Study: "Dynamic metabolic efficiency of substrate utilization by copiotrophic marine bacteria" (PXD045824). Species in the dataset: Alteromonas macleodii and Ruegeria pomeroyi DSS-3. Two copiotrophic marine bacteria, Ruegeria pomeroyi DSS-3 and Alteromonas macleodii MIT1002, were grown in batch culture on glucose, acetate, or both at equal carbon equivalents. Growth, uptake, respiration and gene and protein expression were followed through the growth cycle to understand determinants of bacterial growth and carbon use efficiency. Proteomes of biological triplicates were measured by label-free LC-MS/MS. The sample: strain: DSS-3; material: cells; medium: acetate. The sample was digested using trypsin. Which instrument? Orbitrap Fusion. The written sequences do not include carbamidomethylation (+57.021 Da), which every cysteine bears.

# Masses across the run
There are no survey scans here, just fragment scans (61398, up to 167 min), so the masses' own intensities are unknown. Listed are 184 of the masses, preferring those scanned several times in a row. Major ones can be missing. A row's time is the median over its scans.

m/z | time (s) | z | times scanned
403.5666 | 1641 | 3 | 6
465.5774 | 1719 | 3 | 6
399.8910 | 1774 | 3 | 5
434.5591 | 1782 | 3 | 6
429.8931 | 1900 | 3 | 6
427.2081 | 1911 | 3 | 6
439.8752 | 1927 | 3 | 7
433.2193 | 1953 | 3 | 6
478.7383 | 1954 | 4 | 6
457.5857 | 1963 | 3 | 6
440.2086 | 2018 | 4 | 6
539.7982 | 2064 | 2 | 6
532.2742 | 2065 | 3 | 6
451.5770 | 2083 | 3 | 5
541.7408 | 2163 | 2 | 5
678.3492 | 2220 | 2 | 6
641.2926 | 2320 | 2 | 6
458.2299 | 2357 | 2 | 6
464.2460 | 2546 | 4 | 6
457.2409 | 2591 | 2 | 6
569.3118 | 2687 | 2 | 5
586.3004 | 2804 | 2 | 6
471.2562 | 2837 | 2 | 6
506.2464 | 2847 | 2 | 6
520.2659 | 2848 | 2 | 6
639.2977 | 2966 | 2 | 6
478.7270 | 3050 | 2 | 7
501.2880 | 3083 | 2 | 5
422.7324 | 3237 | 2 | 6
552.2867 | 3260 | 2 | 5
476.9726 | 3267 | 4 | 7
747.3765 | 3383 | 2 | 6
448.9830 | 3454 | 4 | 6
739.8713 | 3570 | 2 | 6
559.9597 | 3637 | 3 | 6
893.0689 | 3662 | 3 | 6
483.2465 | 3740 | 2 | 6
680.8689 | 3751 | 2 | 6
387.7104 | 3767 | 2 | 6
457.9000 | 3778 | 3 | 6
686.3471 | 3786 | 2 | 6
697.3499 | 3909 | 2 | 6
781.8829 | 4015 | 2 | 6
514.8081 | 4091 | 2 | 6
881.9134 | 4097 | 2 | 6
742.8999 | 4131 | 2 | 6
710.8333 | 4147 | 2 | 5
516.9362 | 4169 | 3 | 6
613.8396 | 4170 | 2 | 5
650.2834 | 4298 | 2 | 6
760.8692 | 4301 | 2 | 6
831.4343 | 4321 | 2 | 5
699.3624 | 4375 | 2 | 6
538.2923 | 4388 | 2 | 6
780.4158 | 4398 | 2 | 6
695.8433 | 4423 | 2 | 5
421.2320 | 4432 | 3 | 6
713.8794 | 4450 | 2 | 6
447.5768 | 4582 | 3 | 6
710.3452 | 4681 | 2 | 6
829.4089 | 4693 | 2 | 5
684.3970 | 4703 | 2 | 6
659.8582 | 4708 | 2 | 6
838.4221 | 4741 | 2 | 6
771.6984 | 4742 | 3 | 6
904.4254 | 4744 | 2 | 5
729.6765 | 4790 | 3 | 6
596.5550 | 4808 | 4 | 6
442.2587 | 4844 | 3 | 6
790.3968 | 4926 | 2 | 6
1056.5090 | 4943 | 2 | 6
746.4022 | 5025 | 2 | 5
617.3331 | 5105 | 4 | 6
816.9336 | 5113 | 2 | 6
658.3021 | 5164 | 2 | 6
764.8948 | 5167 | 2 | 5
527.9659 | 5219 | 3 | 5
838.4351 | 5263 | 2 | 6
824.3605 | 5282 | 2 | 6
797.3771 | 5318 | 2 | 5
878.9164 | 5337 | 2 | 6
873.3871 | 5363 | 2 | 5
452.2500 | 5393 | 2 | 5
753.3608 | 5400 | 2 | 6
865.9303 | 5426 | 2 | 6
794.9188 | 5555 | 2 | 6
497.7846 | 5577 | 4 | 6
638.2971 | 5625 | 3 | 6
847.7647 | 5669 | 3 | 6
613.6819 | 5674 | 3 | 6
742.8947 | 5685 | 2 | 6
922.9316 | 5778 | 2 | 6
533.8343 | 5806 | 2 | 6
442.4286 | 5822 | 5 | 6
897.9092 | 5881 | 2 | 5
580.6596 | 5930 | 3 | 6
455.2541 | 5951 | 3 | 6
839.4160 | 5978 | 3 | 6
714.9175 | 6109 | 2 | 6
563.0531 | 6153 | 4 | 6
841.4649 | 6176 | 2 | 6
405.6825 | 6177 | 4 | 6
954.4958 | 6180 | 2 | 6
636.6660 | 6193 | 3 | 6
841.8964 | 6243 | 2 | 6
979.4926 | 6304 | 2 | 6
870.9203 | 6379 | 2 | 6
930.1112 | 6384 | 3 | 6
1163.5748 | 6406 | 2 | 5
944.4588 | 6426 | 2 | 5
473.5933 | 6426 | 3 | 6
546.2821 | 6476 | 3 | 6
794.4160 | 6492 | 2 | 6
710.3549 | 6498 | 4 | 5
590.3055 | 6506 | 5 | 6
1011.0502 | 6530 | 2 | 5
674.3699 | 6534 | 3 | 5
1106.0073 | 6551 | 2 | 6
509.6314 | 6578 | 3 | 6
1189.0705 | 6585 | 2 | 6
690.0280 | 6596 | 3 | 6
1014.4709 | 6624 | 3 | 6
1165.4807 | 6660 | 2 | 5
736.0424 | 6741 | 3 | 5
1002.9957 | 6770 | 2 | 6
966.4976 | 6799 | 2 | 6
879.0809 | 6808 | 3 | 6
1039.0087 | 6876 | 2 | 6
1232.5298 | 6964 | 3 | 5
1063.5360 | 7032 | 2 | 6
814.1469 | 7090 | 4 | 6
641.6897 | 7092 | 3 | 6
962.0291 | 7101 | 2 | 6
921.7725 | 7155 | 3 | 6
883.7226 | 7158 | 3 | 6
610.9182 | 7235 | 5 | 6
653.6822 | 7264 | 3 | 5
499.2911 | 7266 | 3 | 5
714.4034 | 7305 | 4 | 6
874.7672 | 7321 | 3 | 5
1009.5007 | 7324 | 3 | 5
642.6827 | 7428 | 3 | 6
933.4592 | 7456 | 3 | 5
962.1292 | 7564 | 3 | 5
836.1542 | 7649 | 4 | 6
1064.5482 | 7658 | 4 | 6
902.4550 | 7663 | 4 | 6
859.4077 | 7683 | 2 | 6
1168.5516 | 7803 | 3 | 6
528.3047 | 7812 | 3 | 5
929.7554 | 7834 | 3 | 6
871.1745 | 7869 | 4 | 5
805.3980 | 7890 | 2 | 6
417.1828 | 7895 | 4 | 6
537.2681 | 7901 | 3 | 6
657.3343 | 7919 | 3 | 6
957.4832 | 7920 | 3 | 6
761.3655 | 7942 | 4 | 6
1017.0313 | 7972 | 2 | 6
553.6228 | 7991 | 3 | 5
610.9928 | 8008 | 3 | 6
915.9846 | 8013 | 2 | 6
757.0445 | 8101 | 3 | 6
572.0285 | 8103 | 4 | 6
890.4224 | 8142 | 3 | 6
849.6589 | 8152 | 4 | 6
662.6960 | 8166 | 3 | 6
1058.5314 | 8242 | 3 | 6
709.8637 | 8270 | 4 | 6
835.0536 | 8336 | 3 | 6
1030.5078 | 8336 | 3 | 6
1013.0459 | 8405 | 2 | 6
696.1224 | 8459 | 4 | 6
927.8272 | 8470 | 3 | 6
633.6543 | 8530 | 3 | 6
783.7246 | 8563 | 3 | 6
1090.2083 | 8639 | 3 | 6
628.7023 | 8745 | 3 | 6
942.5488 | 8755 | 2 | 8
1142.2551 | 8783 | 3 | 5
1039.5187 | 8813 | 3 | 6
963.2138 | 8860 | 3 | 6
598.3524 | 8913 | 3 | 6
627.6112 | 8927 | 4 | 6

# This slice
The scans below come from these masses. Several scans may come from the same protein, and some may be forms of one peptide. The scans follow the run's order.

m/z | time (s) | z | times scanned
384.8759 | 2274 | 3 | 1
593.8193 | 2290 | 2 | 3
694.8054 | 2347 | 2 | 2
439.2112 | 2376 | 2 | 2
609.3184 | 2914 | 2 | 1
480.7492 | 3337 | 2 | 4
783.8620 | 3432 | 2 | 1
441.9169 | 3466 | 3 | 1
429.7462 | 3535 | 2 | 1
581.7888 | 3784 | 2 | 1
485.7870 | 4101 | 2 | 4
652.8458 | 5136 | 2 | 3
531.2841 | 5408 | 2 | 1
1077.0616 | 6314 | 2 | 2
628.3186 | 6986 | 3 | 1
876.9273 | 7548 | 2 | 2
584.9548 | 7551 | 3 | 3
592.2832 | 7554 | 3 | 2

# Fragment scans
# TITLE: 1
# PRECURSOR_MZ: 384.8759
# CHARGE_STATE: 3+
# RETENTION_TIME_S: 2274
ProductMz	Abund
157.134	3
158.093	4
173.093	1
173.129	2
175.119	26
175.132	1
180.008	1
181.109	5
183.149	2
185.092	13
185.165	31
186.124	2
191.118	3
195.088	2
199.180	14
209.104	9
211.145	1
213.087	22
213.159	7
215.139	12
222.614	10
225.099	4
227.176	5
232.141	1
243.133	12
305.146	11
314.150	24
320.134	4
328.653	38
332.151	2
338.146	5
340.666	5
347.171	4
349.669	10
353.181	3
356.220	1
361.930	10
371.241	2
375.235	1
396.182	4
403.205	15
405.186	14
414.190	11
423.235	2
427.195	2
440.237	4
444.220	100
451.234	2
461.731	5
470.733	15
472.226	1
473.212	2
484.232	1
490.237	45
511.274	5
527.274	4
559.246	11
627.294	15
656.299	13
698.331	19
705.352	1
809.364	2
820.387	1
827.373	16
Top candidate: VLIEAHSGGNR
Match probability: 0.99
Alternatives: none close
Fragment annotation:
m/z 490.237: y5
m/z 185.165: a2
m/z 175.119: y1
m/z 314.150: y6²⁺
m/z 698.331: y7
m/z 827.373: y8
m/z 403.205: y4
m/z 627.294: y6
m/z 470.733: y9²⁺
m/z 199.180: int(LI-CO)
m/z 405.186: y8-H2O²⁺
m/z 215.139: int(IE-CO)
m/z 243.133: int(IE)
m/z 305.146: y6-H2O²⁺
m/z 414.190: y8²⁺
m/z 349.669: y7²⁺
m/z 209.104: int(AH)
m/z 213.159: b2
m/z 340.666: y7-H2O²⁺
m/z 227.176: int(LI)
m/z 181.109: int(AH-CO)
m/z 338.146: int(EAH)
m/z 461.731: y9-H2O²⁺
m/z 527.274: y10²⁺
m/z 158.093: y1-NH3
m/z 225.099: int(HS)
m/z 320.134: int(EAH-H2O)
m/z 473.212: y5-NH3
m/z 809.364: y8-H2O
m/z 472.226: y5-H2O
m/z 356.220: int(LIE)

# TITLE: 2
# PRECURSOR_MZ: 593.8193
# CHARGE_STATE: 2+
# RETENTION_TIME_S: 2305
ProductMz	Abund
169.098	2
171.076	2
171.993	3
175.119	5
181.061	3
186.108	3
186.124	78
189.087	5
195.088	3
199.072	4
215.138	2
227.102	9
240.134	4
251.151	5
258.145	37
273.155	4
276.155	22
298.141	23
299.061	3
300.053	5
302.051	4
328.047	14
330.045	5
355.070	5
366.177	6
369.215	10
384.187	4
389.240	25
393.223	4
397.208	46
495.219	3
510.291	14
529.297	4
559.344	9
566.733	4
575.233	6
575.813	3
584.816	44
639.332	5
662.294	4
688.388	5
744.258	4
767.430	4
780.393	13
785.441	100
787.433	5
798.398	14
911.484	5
Top candidate: ESGKPEAVIEK
Match probability: 0.99
Alternatives: none close
Fragment annotation:
m/z 785.441: y7
m/z 186.124: int(GK)
m/z 397.208: int(PEAV)
m/z 584.816: p-H2O²⁺
m/z 258.145: y2-H2O
m/z 389.240: y3
m/z 298.141: int(PEA)
m/z 276.155: y2
m/z 798.398: b8
m/z 510.291: int(PEAVI)
m/z 780.393: b8-H2O
m/z 227.102: int(PE)
m/z 559.344: y5
m/z 639.332: int(PEAVIE)
m/z 688.388: y6
m/z 189.087: a2
m/z 911.484: b9
m/z 529.297: y10²⁺
m/z 393.223: y7²⁺
m/z 767.430: y7-H2O
m/z 273.155: int(SGK)
m/z 199.072: b2-H2O
m/z 384.187: b4-H2O

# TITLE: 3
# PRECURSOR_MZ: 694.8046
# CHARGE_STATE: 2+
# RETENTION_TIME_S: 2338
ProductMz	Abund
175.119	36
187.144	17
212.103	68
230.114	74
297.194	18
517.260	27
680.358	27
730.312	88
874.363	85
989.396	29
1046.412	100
Top candidate: GATLGDGSPNDNDR
Match probability: 0.90
Alternatives: none close
Fragment annotation:
m/z 1046.412: y10
m/z 730.312: y6
m/z 874.363: y8
m/z 230.114: b3
m/z 212.103: b3-H2O
m/z 175.119: y1
m/z 989.396: y9

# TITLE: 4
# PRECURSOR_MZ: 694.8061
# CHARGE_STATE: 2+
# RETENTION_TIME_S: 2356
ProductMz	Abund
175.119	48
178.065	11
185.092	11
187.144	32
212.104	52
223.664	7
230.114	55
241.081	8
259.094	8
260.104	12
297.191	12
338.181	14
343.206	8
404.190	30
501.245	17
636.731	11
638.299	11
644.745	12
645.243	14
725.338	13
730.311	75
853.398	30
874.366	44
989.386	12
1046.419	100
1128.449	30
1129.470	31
The same precursor as scan 3 and at about the same time. Recurring here: that scan's b3, y1, y6, y8, y9 and y10.
Top candidate: GATLGDGSPNDNDR
Match probability: 0.99
Alternatives: none close
Fragment annotation:
m/z 1046.419: y10
m/z 730.311: y6
m/z 230.114: b3
m/z 212.104: b3-H2O
m/z 175.119: y1
m/z 874.366: y8
m/z 404.190: y3
m/z 989.386: y9
m/z 185.092: int(SP)
Further peaks fit a co-eluting peptide: VCCDQSHYYR (2+, m/z 694.28): b2 260.104, y2 338.181, y3 501.245, y5 725.338, y6 853.398, y8 1128.449

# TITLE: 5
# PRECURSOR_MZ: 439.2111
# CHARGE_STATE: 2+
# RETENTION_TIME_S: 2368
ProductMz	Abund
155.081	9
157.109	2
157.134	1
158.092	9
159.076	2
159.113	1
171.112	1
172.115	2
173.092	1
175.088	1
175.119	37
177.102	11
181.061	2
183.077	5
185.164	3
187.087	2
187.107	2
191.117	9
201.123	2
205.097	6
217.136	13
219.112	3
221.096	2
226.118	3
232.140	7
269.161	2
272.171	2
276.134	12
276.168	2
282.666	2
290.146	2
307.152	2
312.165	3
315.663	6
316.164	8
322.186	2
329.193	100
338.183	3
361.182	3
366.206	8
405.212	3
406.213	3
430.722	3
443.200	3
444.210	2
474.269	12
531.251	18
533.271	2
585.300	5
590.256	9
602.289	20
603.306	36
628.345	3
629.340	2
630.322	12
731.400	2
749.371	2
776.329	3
Top candidate: AGFASDPGR
Match probability: 0.99
Alternatives: none close
Fragment annotation:
m/z 329.193: y3
m/z 175.119: y1
m/z 602.289: y6
m/z 531.251: y5
m/z 276.134: b3
m/z 177.102: int(GF-CO)
m/z 155.081: int(PG)
m/z 191.117: int(FA-CO)
m/z 158.092: y1-NH3
m/z 232.140: y2
m/z 205.097: int(GF)
m/z 219.112: int(FA)
m/z 312.165: y3-NH3
m/z 159.076: int(AS)
m/z 157.109: y1-H2O

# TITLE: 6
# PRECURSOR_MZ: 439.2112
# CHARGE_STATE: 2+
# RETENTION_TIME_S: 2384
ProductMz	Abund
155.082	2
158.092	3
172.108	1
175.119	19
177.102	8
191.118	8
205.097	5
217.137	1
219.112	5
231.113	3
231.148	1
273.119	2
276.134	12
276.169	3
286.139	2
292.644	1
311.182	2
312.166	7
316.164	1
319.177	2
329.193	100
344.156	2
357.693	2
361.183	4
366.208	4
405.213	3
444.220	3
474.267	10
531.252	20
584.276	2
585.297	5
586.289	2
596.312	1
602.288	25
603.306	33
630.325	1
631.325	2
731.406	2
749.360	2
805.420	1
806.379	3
The same precursor as scan 5 and at about the same time. Shared peaks include scan 5's b3, y1, y3, y5 and y6.
Top candidate: AGFASDPGR
Match probability: 0.99
Alternatives: none close
Fragment annotation:
m/z 329.193: y3
m/z 602.288: y6
m/z 531.252: y5
m/z 175.119: y1
m/z 276.134: b3
m/z 177.102: int(GF-CO)
m/z 191.118: int(FA-CO)
m/z 312.166: y3-NH3
m/z 219.112: int(FA)
m/z 205.097: int(GF)
m/z 158.092: y1-NH3
m/z 444.220: y4
m/z 806.379: y8
m/z 749.360: y7
m/z 584.276: y6-H2O
m/z 155.082: int(PG)
m/z 311.182: y3-H2O
m/z 292.644: y6-H2O²⁺

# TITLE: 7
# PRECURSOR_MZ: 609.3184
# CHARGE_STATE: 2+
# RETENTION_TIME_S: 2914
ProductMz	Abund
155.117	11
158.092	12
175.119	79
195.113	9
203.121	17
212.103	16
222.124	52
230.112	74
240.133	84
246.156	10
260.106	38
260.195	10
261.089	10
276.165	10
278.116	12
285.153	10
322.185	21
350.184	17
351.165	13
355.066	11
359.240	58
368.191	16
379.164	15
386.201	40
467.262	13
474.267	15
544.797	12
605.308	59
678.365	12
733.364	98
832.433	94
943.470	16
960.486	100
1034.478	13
Top candidate: EKQVQMDIAR
Match probability: 0.99
Alternatives: none close
Fragment annotation:
m/z 960.486: y8
m/z 733.364: y6
m/z 832.433: y7
m/z 240.133: b2-H2O
m/z 175.119: y1
m/z 605.308: y5
m/z 359.240: y3
m/z 386.201: b3
m/z 260.106: int(QM)
m/z 368.191: b3-H2O
m/z 943.470: y8-NH3
m/z 474.267: y4
m/z 467.262: b4-H2O
m/z 544.797: y9²⁺
m/z 158.092: y1-NH3
m/z 246.156: y2

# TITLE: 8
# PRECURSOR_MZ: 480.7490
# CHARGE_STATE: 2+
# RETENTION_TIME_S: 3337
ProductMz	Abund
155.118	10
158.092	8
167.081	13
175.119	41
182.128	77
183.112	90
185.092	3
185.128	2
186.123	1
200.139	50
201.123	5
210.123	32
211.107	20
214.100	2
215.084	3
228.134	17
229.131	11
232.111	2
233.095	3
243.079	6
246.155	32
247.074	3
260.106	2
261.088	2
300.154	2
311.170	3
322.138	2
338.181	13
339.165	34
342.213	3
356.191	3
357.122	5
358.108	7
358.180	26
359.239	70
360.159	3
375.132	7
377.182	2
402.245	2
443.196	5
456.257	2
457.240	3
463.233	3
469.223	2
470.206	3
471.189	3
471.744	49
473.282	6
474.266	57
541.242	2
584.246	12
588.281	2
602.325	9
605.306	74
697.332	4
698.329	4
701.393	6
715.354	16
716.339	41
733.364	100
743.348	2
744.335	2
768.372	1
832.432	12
Compared with scan 7, this peptide measures about 257.14 Da lighter. Shared peaks include scan 7's y1, y2, y3, y4, y5, y6 and y7.
Top candidate: QVQMDIAR
Match probability: 0.99
Alternatives: none close
Fragment annotation:
m/z 733.364: y6
m/z 605.306: y5
m/z 359.239: y3
m/z 474.266: y4
m/z 200.139: a2
m/z 471.744: p-H2O²⁺
m/z 716.339: y6-NH3
m/z 175.119: y1
m/z 339.165: b3-NH3
m/z 210.123: b2-H2O
m/z 246.155: y2
m/z 358.180: y6-H2O²⁺
m/z 211.107: b2-NH3
m/z 228.134: b2
m/z 338.181: b3-H2O
m/z 584.246: b5-H2O
m/z 832.432: y7
m/z 229.131: y2-NH3
m/z 158.092: y1-NH3
m/z 375.132: int(QMD)
m/z 697.332: b6-H2O
m/z 247.074: int(MD)
m/z 457.240: y4-NH3
m/z 356.191: b3
m/z 342.213: y3-NH3
m/z 360.159: int(MDI)
m/z 470.206: b4-NH3
m/z 469.223: b4-H2O
m/z 260.106: int(QM)
m/z 588.281: y5-NH3
m/z 300.154: int(DIA)
m/z 456.257: y4-H2O
m/z 232.111: int(QM-CO)
m/z 185.128: int(IA)
m/z 768.372: b7-H2O

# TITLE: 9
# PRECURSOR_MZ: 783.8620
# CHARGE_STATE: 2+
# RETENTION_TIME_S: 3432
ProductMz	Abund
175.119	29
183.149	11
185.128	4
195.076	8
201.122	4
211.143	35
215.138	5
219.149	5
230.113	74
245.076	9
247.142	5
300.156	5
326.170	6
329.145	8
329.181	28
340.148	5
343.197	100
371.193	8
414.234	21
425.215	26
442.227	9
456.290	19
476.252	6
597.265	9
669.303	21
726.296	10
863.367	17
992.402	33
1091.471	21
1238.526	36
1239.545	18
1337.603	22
Top candidate: TQVFVEHEGDSYR
Match probability: 0.99
Alternatives: none close
Fragment annotation:
m/z 230.113: b2
m/z 1238.526: y10
m/z 992.402: y8
m/z 175.119: y1
m/z 329.181: b3
m/z 425.215: y3
m/z 1337.603: y11
m/z 669.303: y11²⁺
m/z 1091.471: y9
m/z 863.367: y7
m/z 726.296: y6
m/z 597.265: y5
m/z 476.252: b4
m/z 247.142: int(VF)
m/z 219.149: int(VF-CO)

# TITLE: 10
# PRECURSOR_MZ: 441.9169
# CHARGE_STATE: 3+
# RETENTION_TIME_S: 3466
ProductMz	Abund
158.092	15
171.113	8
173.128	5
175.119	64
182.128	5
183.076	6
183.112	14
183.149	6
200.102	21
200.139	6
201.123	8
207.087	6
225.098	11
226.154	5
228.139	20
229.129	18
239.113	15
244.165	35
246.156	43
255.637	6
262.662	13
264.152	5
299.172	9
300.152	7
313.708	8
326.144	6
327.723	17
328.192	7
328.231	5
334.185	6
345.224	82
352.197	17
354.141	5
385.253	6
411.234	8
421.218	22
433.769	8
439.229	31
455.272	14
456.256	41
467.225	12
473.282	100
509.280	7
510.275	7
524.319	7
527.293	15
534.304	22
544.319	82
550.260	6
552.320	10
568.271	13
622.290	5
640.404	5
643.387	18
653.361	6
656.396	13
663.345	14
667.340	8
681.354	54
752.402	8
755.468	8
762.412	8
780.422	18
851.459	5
Top candidate: LTHSIEVAQVAR
Match probability: 0.99
Alternatives: none close
Fragment annotation:
m/z 473.282: y4
m/z 345.224: y3
m/z 544.319: y5
m/z 175.119: y1
m/z 681.354: b6
m/z 246.156: y2
m/z 456.256: y4-NH3
m/z 439.229: b4
m/z 421.218: b4-H2O
m/z 534.304: b5-H2O
m/z 200.102: int(AQ)
m/z 780.422: b7
m/z 643.387: y6
m/z 229.129: y2-NH3
m/z 352.197: b3
m/z 239.113: int(TH)
m/z 527.293: y5-NH3
m/z 158.092: y1-NH3
m/z 663.345: b6-H2O
m/z 183.112: int(SI-H2O)
m/z 455.272: y4-H2O
m/z 467.225: int(HSIE)
m/z 225.098: int(HS)
m/z 299.172: int(VAQ)
m/z 762.412: b7-H2O
m/z 171.113: int(VA)
m/z 411.234: a4
m/z 201.123: int(SI)
m/z 300.152: int(EVA)
m/z 334.185: b3-H2O
m/z 207.087: int(HS-H2O)
m/z 326.144: int(THS)
m/z 653.361: a6
m/z 851.459: b8
m/z 173.128: int(SI-CO)
m/z 264.152: y5-NH3²⁺

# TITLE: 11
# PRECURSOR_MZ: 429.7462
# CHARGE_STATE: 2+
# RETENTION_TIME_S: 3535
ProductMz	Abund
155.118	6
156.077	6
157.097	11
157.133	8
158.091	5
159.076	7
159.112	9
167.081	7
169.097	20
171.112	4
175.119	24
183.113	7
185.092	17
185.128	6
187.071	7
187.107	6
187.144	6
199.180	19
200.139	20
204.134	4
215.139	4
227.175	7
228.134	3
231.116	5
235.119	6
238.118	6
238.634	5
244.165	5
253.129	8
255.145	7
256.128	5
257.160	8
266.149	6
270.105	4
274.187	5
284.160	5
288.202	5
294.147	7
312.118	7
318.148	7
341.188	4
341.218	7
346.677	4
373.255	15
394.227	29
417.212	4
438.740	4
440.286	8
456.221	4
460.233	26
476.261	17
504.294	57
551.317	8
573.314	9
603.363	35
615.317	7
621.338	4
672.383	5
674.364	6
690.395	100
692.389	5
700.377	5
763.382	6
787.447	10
Top candidate: APSVMVVR
Match probability: 0.99
Alternatives: none close
Fragment annotation:
m/z 690.395: y6
m/z 504.294: y4
m/z 603.363: y5
m/z 394.227: y7²⁺
m/z 175.119: y1
m/z 169.097: b2
m/z 185.092: int(PS)
m/z 373.255: y3
m/z 157.097: int(PS-CO)
m/z 787.447: y7
m/z 159.112: int(SV-CO)
m/z 257.160: y2-NH3
m/z 318.148: int(SVM)
m/z 167.081: int(PS-H2O)
m/z 187.107: int(SV)
m/z 266.149: int(PSV-H2O)
m/z 238.118: b3-H2O
m/z 274.187: y2
m/z 256.128: b3
m/z 672.383: y6-H2O
m/z 284.160: int(PSV)
m/z 231.116: int(VM)
m/z 158.091: y1-NH3
m/z 417.212: int(SVMV)
m/z 228.134: a3

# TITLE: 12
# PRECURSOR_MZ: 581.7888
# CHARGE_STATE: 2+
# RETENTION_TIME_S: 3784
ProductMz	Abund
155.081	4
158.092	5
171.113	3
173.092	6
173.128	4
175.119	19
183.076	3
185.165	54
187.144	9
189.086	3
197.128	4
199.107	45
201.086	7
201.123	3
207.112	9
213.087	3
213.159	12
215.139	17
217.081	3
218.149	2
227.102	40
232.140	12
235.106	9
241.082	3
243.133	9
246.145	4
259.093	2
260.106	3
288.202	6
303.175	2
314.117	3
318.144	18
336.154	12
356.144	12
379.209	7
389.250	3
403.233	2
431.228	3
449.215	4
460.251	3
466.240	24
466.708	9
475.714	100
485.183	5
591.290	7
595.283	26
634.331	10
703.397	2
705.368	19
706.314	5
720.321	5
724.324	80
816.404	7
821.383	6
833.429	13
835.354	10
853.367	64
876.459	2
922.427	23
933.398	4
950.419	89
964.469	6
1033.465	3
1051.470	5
Top candidate: LVPEEESGFR
Match probability: 0.99
Alternatives: none close
Fragment annotation:
m/z 475.714: y8²⁺
m/z 950.419: y8
m/z 724.324: y6
m/z 853.367: y7
m/z 185.165: a2
m/z 199.107: int(PE-CO)
m/z 227.102: int(PE)
m/z 595.283: y5
m/z 466.240: y4
m/z 175.119: y1
m/z 356.144: int(PEE)
m/z 213.159: b2
m/z 835.354: y7-H2O
m/z 466.708: y8-H2O²⁺
m/z 379.209: y3
m/z 706.314: y6-H2O
m/z 158.092: y1-NH3
m/z 197.128: int(VP)
m/z 449.215: y4-NH3
m/z 933.398: y8-NH3
m/z 217.081: int(ES)
m/z 189.086: int(ES-CO)
m/z 241.082: int(EE-H2O)
m/z 259.093: int(EE)
Further peaks fit a co-eluting peptide: EAMQANMTLR (2+, m/z 582.78): b2 201.086, y2 288.202, y3 389.250, y5 634.331, y6 705.368, y7 833.429, y8 964.469

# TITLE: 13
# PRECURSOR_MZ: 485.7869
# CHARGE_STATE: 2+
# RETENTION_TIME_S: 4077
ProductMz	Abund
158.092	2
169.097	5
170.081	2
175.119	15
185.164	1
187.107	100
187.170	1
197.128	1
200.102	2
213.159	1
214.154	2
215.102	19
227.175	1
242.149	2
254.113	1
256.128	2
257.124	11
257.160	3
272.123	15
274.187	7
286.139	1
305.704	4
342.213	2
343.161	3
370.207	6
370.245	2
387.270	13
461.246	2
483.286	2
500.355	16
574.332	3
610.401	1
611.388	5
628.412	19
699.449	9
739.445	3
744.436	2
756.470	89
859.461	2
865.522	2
Top candidate: DVGAQIIVR
Match probability: 0.99
Alternatives: none close
Fragment annotation:
m/z 187.107: a2
m/z 756.470: y7
m/z 215.102: b2
m/z 628.412: y5
m/z 500.355: y4
m/z 272.123: b3
m/z 175.119: y1
m/z 387.270: y3
m/z 257.124: int(GAQ)
m/z 699.449: y6
m/z 274.187: y2
m/z 370.207: int(GAQI)
m/z 611.388: y5-NH3
m/z 257.160: y2-NH3
m/z 739.445: y7-NH3
m/z 343.161: b4
m/z 200.102: int(AQ)
m/z 214.154: int(QI-CO)
m/z 370.245: y3-NH3
m/z 242.149: int(QI)
m/z 158.092: y1-NH3
m/z 213.159: int(IV)
m/z 254.113: b3-H2O
m/z 227.175: int(II)
m/z 185.164: int(IV-CO)

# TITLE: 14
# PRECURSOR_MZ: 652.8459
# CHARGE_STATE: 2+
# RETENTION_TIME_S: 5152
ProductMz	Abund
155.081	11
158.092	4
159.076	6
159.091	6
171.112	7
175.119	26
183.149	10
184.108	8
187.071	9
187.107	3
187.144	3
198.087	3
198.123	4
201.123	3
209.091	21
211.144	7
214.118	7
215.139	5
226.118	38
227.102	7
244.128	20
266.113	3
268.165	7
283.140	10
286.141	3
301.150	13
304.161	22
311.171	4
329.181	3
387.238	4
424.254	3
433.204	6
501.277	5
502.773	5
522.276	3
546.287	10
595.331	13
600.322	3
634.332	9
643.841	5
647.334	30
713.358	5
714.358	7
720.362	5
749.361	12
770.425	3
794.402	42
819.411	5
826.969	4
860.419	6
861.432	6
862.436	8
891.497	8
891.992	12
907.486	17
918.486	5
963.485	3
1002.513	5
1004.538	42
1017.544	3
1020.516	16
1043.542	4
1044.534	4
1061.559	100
Top candidate: DKGPLFTLEER
Match probability: 0.99
Alternatives: none close
Fragment annotation:
m/z 1061.559: y9
m/z 794.402: y6
m/z 1004.538: y8
m/z 226.118: b2-H2O
m/z 647.334: y5
m/z 175.119: y1
m/z 304.161: y2
m/z 244.128: b2
m/z 907.486: y7
m/z 595.331: y10²⁺
m/z 301.150: b3
m/z 155.081: int(GP)
m/z 283.140: b3-H2O
m/z 183.149: int(PL-CO)
m/z 546.287: y4
m/z 211.144: int(PL)
m/z 268.165: int(GPL)
m/z 227.102: b2-NH3
m/z 433.204: y3
m/z 502.773: y8²⁺
m/z 215.139: int(TL)
m/z 643.841: p-H2O²⁺
m/z 158.092: y1-NH3
m/z 1044.534: y9-NH3
m/z 1043.542: y9-H2O
m/z 187.144: int(TL-CO)
m/z 522.276: y9-H2O²⁺
Further peaks fit a co-eluting peptide: DAVGTLDGSAMLR (2+, m/z 653.32): b2 187.071, b3 286.141, y6 634.332, y7 749.361, y9 963.485, y10 1020.516

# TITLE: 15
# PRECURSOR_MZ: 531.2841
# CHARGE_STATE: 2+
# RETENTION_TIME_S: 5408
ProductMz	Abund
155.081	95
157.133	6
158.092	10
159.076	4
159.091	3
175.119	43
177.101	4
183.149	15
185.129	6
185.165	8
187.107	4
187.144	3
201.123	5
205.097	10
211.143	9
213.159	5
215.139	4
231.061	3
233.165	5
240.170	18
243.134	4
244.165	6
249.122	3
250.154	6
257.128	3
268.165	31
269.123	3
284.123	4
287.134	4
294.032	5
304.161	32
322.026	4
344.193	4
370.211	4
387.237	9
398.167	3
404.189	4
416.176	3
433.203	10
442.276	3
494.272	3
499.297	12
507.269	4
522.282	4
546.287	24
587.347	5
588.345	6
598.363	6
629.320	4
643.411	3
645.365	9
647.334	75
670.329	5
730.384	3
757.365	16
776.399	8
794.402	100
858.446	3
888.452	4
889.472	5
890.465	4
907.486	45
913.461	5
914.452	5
Compared with scan 14, the neutral mass is about 243.12 Da lighter. The peaks in common include that scan's y1, y2, y3, y4, y5, y6 and y7.
Top candidate: GPLFTLEER
Match probability: 0.99
Alternatives: none close
Fragment annotation:
m/z 794.402: y6
m/z 155.081: b2
m/z 647.334: y5
m/z 907.486: y7
m/z 175.119: y1
m/z 304.161: y2
m/z 268.165: b3
m/z 546.287: y4
m/z 240.170: a3
m/z 183.149: int(PL-CO)
m/z 158.092: y1-NH3
m/z 433.203: y3
m/z 211.143: int(PL)
m/z 776.399: y6-H2O
m/z 250.154: b3-H2O
m/z 889.472: y7-H2O
m/z 215.139: int(TL)
m/z 243.134: int(LE)
m/z 890.465: y7-NH3
m/z 522.282: p-H2O²⁺
m/z 287.134: y2-NH3
m/z 629.320: y5-H2O
m/z 249.122: int(FT)
m/z 187.144: int(TL-CO)
m/z 416.176: y3-NH3

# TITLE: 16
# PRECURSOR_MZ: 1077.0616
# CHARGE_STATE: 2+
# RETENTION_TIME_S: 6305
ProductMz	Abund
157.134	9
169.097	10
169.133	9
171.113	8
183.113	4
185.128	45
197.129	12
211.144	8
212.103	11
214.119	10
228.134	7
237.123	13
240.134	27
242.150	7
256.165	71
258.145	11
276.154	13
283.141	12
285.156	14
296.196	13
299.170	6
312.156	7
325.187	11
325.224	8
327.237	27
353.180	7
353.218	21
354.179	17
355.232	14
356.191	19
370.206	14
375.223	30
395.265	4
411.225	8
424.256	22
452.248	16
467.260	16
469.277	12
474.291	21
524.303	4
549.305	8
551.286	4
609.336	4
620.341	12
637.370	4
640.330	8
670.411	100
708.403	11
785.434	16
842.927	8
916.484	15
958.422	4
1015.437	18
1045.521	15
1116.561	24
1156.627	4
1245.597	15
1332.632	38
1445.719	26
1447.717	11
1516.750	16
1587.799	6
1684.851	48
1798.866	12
Top candidate: IAAVNPAALSEAEMDPVVVEK
Match probability: 0.99
Alternatives: none close
Fragment annotation:
m/z 670.411: y6
m/z 256.165: b3
m/z 1684.851: y16
m/z 185.128: b2
m/z 1332.632: y12
m/z 375.223: y3
m/z 327.237: a4
m/z 240.134: int(PAA)
m/z 1445.719: y13
m/z 1116.561: y10
m/z 353.218: int(PAAL)
m/z 474.291: y4
m/z 356.191: int(AAVN)
m/z 354.179: int(NPAA)
m/z 785.434: y7
m/z 1516.750: y14
m/z 452.248: b5-NH3
m/z 1045.521: y9
m/z 916.484: y8
m/z 1245.597: y11
m/z 285.156: int(AVN)
m/z 355.232: b4
m/z 276.154: y2
m/z 296.196: int(PVV)
m/z 620.341: b7-NH3
m/z 1798.866: y17
m/z 469.277: b5
m/z 197.129: int(PV)
m/z 283.141: int(NPA)
m/z 258.145: y2-H2O
m/z 708.403: b8
m/z 212.103: int(NP)
m/z 214.119: int(VN)
m/z 169.097: int(PA)
m/z 157.134: a2
m/z 169.133: int(PV-CO)
m/z 549.305: b6-NH3
m/z 842.927: y16²⁺
m/z 171.113: int(AV)
m/z 411.225: int(DPVV)
m/z 312.156: int(DPV)
m/z 242.150: int(AAV)
m/z 1587.799: y15
m/z 395.265: int(PVVV)
m/z 524.303: int(PVVVE)
m/z 637.370: b7

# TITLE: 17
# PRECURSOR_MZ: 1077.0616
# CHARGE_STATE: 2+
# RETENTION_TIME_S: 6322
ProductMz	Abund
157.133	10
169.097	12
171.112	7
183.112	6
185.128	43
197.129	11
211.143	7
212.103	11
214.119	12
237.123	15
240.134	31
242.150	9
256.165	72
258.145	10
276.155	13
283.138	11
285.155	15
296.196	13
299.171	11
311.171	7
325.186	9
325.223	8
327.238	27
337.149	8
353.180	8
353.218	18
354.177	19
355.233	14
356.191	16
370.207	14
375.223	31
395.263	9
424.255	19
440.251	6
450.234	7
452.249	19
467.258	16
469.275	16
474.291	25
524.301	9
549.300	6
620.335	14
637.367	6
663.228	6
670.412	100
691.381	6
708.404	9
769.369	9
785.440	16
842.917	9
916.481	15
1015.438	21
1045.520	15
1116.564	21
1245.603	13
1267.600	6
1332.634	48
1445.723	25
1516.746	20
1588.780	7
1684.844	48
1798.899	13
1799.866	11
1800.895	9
Same precursor as scan 16 and at about the same time. Recurring here: that scan's y10, y11, y12, y13, y14, y16, y16²⁺ and y17.
Top candidate: IAAVNPAALSEAEMDPVVVEK
Match probability: 0.99
Alternatives: none close
Fragment annotation:
m/z 670.412: y6
m/z 256.165: b3
m/z 1684.844: y16
m/z 1332.634: y12
m/z 185.128: b2
m/z 375.223: y3
m/z 240.134: int(PAA)
m/z 327.238: a4
m/z 474.291: y4
m/z 1445.723: y13
m/z 1116.564: y10
m/z 1516.746: y14
m/z 452.249: b5-NH3
m/z 354.177: int(NPAA)
m/z 353.218: int(PAAL)
m/z 356.191: int(AAVN)
m/z 785.440: y7
m/z 469.275: b5
m/z 916.481: y8
m/z 285.155: int(AVN)
m/z 1045.520: y9
m/z 355.233: b4
m/z 620.335: b7-NH3
m/z 1798.899: y17
m/z 296.196: int(PVV)
m/z 1245.603: y11
m/z 276.155: y2
m/z 214.119: int(VN)
m/z 169.097: int(PA)
m/z 283.138: int(NPA)
m/z 197.129: int(PV)
m/z 212.103: int(NP)
m/z 258.145: y2-H2O
m/z 157.133: a2
m/z 242.150: int(AAV)
m/z 842.917: y16²⁺
m/z 395.263: int(PVVV)
m/z 708.404: b8
m/z 311.171: int(VNP)
m/z 171.112: int(AV)
m/z 549.300: b6-NH3
m/z 637.367: b7
m/z 440.251: int(PAALS)
m/z 691.381: b8-NH3

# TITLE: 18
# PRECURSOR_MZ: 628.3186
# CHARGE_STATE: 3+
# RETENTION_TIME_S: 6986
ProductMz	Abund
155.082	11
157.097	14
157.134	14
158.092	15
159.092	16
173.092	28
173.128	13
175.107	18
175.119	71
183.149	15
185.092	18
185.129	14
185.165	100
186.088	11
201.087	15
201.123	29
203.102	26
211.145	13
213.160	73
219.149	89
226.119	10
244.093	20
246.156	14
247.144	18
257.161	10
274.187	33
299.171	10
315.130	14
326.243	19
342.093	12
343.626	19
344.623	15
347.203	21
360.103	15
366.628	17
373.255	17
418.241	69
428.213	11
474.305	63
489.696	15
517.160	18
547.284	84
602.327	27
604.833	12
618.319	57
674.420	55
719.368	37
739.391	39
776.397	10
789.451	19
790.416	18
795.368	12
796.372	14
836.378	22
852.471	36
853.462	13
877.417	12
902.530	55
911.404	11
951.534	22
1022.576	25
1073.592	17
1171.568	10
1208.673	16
Top candidate: TTEDDIWAVLHAENIR
Match probability: 0.90
Alternatives: none close
Fragment annotation:
m/z 175.119: y1
m/z 739.391: y6
m/z 852.471: y7
m/z 602.327: y5
m/z 203.102: b2
m/z 1022.576: y9
m/z 951.534: y8
m/z 175.107: a2
m/z 185.092: b2-H2O
m/z 159.092: W immonium
m/z 1208.673: y10
m/z 158.092: y1-NH3
m/z 360.103: int(EDD)
m/z 315.130: int(AEN)
m/z 604.833: y10²⁺
m/z 342.093: int(EDD-H2O)
m/z 428.213: int(AENI)
m/z 776.397: y13²⁺
Further peaks fit a co-eluting peptide: VILANEVTALCHGAEAAATAEATAR (4+, m/z 628.32): b2 213.160, y2 246.156, b3 326.243, y3 347.203, y4 418.241, y5 547.284, y6 618.319, y7 719.368

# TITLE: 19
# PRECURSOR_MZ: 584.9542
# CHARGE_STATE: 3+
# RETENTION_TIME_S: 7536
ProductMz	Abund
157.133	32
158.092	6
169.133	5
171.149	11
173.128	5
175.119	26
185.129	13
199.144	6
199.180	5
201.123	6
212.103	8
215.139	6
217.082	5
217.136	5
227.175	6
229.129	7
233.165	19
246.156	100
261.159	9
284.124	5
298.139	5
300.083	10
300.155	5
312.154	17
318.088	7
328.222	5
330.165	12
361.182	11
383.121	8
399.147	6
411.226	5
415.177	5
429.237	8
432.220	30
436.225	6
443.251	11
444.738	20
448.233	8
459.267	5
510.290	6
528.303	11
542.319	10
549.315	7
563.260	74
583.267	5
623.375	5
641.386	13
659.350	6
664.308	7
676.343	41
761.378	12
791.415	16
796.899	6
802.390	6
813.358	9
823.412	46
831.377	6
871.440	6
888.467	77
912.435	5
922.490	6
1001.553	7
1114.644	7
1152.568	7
Top candidate: ALDDSVETVFLMADAR
Match probability: 0.99
Alternatives: none close
Fragment annotation:
m/z 246.156: y2
m/z 563.260: y5
m/z 823.412: y7
m/z 676.343: y6
m/z 157.133: a2
m/z 432.220: y4
m/z 175.119: y1
m/z 233.165: int(FL-CO)
m/z 185.129: b2
m/z 330.165: y6-NH3²⁺
m/z 361.182: y3
m/z 813.358: b8-H2O
m/z 261.159: int(FL)
m/z 429.237: int(VETV)
m/z 1152.568: y10
m/z 229.129: y2-NH3
m/z 158.092: y1-NH3
m/z 201.123: int(TV)
m/z 831.377: b8
m/z 922.490: y8
m/z 912.435: b9-H2O
m/z 300.155: b3
m/z 583.267: b6-H2O
m/z 173.128: int(TV-CO)
Further peaks fit a co-eluting peptide: VVDTLIIIPNQNLFR (3+, m/z 585.68): b2 199.144, b5 528.303, y4 549.315, b6 641.386, y6 791.415, y7 888.467, y8 1001.553, y9 1114.644

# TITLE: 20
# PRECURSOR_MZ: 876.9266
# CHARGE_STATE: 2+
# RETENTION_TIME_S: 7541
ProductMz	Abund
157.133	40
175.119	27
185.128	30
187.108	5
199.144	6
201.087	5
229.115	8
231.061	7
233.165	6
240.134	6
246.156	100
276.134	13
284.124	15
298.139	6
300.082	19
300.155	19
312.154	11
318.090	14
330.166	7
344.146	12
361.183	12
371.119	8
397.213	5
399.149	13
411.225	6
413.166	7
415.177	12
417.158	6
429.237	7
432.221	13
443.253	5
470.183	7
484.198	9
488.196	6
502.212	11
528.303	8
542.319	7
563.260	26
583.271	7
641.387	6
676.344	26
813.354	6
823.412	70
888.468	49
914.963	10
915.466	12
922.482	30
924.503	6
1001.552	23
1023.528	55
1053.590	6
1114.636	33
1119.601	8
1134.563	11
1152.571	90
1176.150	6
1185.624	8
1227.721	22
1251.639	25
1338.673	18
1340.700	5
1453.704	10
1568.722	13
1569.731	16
The same neutral mass as scan 19, at another charge and at about the same time. Recurring here: scan 19's y2, y3, y4, y5, y6, y7, y8 and y10.
Top candidate: ALDDSVETVFLMADAR
Match probability: 0.99
Alternatives: none close
Fragment annotation:
m/z 246.156: y2
m/z 1152.571: y10
m/z 823.412: y7
m/z 1023.528: y9
m/z 157.133: a2
m/z 185.128: b2
m/z 922.482: y8
m/z 175.119: y1
m/z 676.344: y6
m/z 563.260: y5
m/z 1251.639: y11
m/z 300.082: int(DDS-H2O)
m/z 300.155: b3
m/z 1338.673: y12
m/z 1569.731: y14 13C
m/z 318.090: int(DDS)
m/z 1568.722: y14
m/z 432.221: y4
m/z 361.183: y3
m/z 344.146: int(LDD)
m/z 312.154: int(VET-H2O)
m/z 1134.563: y10-H2O
m/z 502.212: b5
m/z 1453.704: y13
m/z 484.198: b5-H2O
m/z 583.271: b6-H2O
m/z 231.061: int(DD)
m/z 429.237: int(VETV)
m/z 330.166: int(VET)
m/z 417.158: int(DDSV)
m/z 813.354: b8-H2O
m/z 187.108: int(SV)

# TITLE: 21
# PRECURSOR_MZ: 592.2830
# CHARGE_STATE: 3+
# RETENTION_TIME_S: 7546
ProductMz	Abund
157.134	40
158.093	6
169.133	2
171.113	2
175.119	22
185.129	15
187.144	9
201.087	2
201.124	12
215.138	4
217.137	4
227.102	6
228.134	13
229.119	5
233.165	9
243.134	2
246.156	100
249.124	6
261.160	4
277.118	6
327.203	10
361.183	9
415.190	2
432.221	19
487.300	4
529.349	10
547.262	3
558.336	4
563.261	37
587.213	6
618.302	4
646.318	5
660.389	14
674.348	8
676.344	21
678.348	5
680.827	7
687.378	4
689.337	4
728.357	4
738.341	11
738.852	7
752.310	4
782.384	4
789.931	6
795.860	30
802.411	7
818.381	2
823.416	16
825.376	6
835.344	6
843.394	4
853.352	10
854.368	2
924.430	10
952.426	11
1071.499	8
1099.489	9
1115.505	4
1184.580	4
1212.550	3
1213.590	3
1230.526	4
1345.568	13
Compared with scan 19, the neutral mass is about 21.99 Da heavier. The peaks in common include scan 19's b2, y1, y2, y3, y4, y5, y6 and y7. Shifted by that mass: scan 19's b8 to 853.352.
Top candidate: ALDDSVETVFLMADAR + a sodium ion in place of a proton (+21.982 Da) (site open)
Match probability: 0.90
Alternatives: none close
Fragment annotation:
m/z 246.156: y2
m/z 157.134: a2
m/z 563.261: y5
m/z 795.860: y14²⁺
m/z 175.119: y1
m/z 676.344: y6
m/z 432.221: y4
m/z 823.416: y7
m/z 185.129: b2
m/z 201.124: int(TV)
m/z 952.426: b9
m/z 738.341: y13²⁺
m/z 924.430: a9
m/z 853.352: b8
m/z 361.183: y3
m/z 233.165: int(FL-CO)
m/z 1099.489: b10
m/z 1071.499: a10
m/z 680.827: y12²⁺
m/z 158.093: y1-NH3
m/z 835.344: b8-H2O
m/z 229.119: int(LD)
m/z 843.394: y15-H2O²⁺
m/z 752.310: b7
m/z 261.160: int(FL)

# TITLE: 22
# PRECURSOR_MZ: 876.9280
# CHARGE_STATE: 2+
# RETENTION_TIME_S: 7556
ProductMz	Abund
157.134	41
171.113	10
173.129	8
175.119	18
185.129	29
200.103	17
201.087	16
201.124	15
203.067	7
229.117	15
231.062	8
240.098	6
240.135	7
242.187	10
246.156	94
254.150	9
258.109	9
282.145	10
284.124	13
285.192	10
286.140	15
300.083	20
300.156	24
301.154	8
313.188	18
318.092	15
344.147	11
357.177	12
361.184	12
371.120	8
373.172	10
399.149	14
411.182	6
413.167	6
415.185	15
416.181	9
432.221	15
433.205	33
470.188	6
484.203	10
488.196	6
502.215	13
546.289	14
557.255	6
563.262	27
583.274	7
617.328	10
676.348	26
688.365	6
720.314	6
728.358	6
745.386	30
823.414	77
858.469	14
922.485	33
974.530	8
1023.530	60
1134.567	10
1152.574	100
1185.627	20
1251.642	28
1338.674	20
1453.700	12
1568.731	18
The same neutral mass as scan 19, at another charge and at about the same time. Shared peaks include scan 19's y2, y3, y4, y5, y6, y7, y8 and y10.
Top candidate: ALDDSVETVFLMADAR
Match probability: 0.99
Alternatives: none close
Fragment annotation:
m/z 1152.574: y10
m/z 246.156: y2
m/z 823.414: y7
m/z 1023.530: y9
m/z 157.134: a2
m/z 922.485: y8
m/z 185.129: b2
m/z 1251.642: y11
m/z 563.262: y5
m/z 676.348: y6
m/z 300.156: b3
m/z 1338.674: y12
m/z 300.083: int(DDS-H2O)
m/z 175.119: y1
m/z 1568.731: y14
m/z 415.185: b4
m/z 201.124: int(TV)
m/z 229.117: int(LD)
m/z 432.221: y4
m/z 318.092: int(DDS)
m/z 502.215: b5
m/z 361.184: y3
m/z 1453.700: y13
m/z 344.147: int(LDD)
m/z 484.203: b5-H2O
m/z 1134.567: y10-H2O
m/z 282.145: b3-H2O
m/z 258.109: int(ADA)
m/z 231.062: int(DD)
m/z 173.129: int(TV-CO)
m/z 583.274: b6-H2O
m/z 203.067: int(DS)
Further peaks fit a co-eluting peptide: EAVEQYGSSDSGASLGDILGAALKGDN (3+, m/z 875.41): b2 201.087, y4 433.205, y5 546.289, b5 557.255, y6 617.328, y7 688.365, y8 745.386, y9 858.469

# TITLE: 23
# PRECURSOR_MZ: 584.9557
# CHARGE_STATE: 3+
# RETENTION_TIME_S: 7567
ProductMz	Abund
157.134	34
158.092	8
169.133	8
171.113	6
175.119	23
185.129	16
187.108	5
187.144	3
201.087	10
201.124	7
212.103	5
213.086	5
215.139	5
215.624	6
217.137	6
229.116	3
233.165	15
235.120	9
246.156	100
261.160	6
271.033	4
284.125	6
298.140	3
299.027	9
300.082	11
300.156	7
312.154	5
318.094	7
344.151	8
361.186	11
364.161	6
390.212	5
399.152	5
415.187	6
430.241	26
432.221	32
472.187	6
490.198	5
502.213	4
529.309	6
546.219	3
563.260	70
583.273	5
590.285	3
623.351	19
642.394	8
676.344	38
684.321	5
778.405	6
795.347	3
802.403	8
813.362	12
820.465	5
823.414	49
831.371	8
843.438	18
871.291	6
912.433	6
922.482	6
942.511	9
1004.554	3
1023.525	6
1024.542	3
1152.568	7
The same neutral mass as scan 22, at another charge and at about the same time. Shared peaks include scan 22's y3, y4, y5, y6, y7, y8, y9 and y10.
Top candidate: ALDDSVETVFLMADAR
Match probability: 0.99
Alternatives: none close
Fragment annotation:
m/z 246.156: y2
m/z 563.260: y5
m/z 823.414: y7
m/z 676.344: y6
m/z 157.134: a2
m/z 432.221: y4
m/z 175.119: y1
m/z 185.129: b2
m/z 233.165: int(FL-CO)
m/z 813.362: b8-H2O
m/z 361.186: y3
m/z 300.082: int(DDS-H2O)
m/z 831.371: b8
m/z 158.092: y1-NH3
m/z 1152.568: y10
m/z 318.094: int(DDS)
m/z 201.124: int(TV)
m/z 300.156: b3
m/z 922.482: y8
m/z 912.433: b9-H2O
m/z 261.160: int(FL)
m/z 1023.525: y9
m/z 415.187: b4
m/z 583.273: b6-H2O
m/z 187.108: int(SV)
m/z 502.213: b5

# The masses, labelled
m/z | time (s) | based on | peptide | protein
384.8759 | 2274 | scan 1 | VLIEAHSGGNR | Aminopeptidase P family protein (A0A850LGY3)
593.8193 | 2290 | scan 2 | ESGKPEAVIEK | tsf
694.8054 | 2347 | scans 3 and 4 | GATLGDGSPNDNDR | Aminopeptidase P family protein (A0A850LGY3)
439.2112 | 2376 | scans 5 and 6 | AGFASDPGR | Deoxyguanosinetriphosphate triphosphohydrolase-like protein (Q5LQI5)
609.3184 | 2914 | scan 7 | EKQVQMDIAR | tsf
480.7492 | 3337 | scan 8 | QVQMDIAR | tsf
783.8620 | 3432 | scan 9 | TQVFVEHEGDSYR | Deoxyguanosinetriphosphate triphosphohydrolase-like protein (Q5LQI5)
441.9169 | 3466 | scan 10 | LTHSIEVAQVAR | Deoxyguanosinetriphosphate triphosphohydrolase-like protein (Q5LQI5)
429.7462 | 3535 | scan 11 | APSVMVVR | Deoxyguanosinetriphosphate triphosphohydrolase-like protein (Q5LQI5)
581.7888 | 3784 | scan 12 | LVPEEESGFR | Deoxyguanosinetriphosphate triphosphohydrolase-like protein (Q5LQI5)
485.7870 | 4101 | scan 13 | DVGAQIIVR | coaD
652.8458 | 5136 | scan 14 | DKGPLFTLEER | coaD
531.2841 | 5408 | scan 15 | GPLFTLEER | coaD
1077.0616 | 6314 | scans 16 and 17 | IAAVNPAALSEAEMDPVVVEK | tsf
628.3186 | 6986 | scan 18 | TTEDDIWAVLHAENIR | Aminopeptidase P family protein (A0A850LGY3)
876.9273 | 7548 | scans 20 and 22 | ALDDSVETVFLMADAR | coaD
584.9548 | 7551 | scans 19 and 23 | ALDDSVETVFLMADAR | coaD
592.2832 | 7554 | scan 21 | ALDDSVETVFLMADAR with a sodium ion in place of a proton (+21.982 Da) (unlocalised) | coaD

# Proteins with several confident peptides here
- Scans 1, 3, 4 and 18: 3 peptides of Aminopeptidase P family protein (HW564_09595, A0A850LGY3). These scans cover residues 16-29, 161-171 and 242-257 of its 447 residues.
- Scans 2, 7, 8, 16 and 17: 4 peptides of Elongation factor Ts (tsf, Q5LRZ5). These scans cover residues 182-223 of its 291 residues.
- Scans 5, 6, 9, 10, 11 and 12: 5 peptides of Deoxyguanosinetriphosphate triphosphohydrolase-like protein (SPO2505, Q5LQI5). These scans cover residues 4-12, 17-26, 49-61, 64-75 and 309-316 of its 385 residues.
- Scans 13, 14, 15, 19, 20, 21, 22 and 23: 4 peptides of Phosphopantetheine adenylyltransferase (coaD, Q5LRC9). These scans cover residues 40-50, 84-92 and 112-127 of its 165 residues.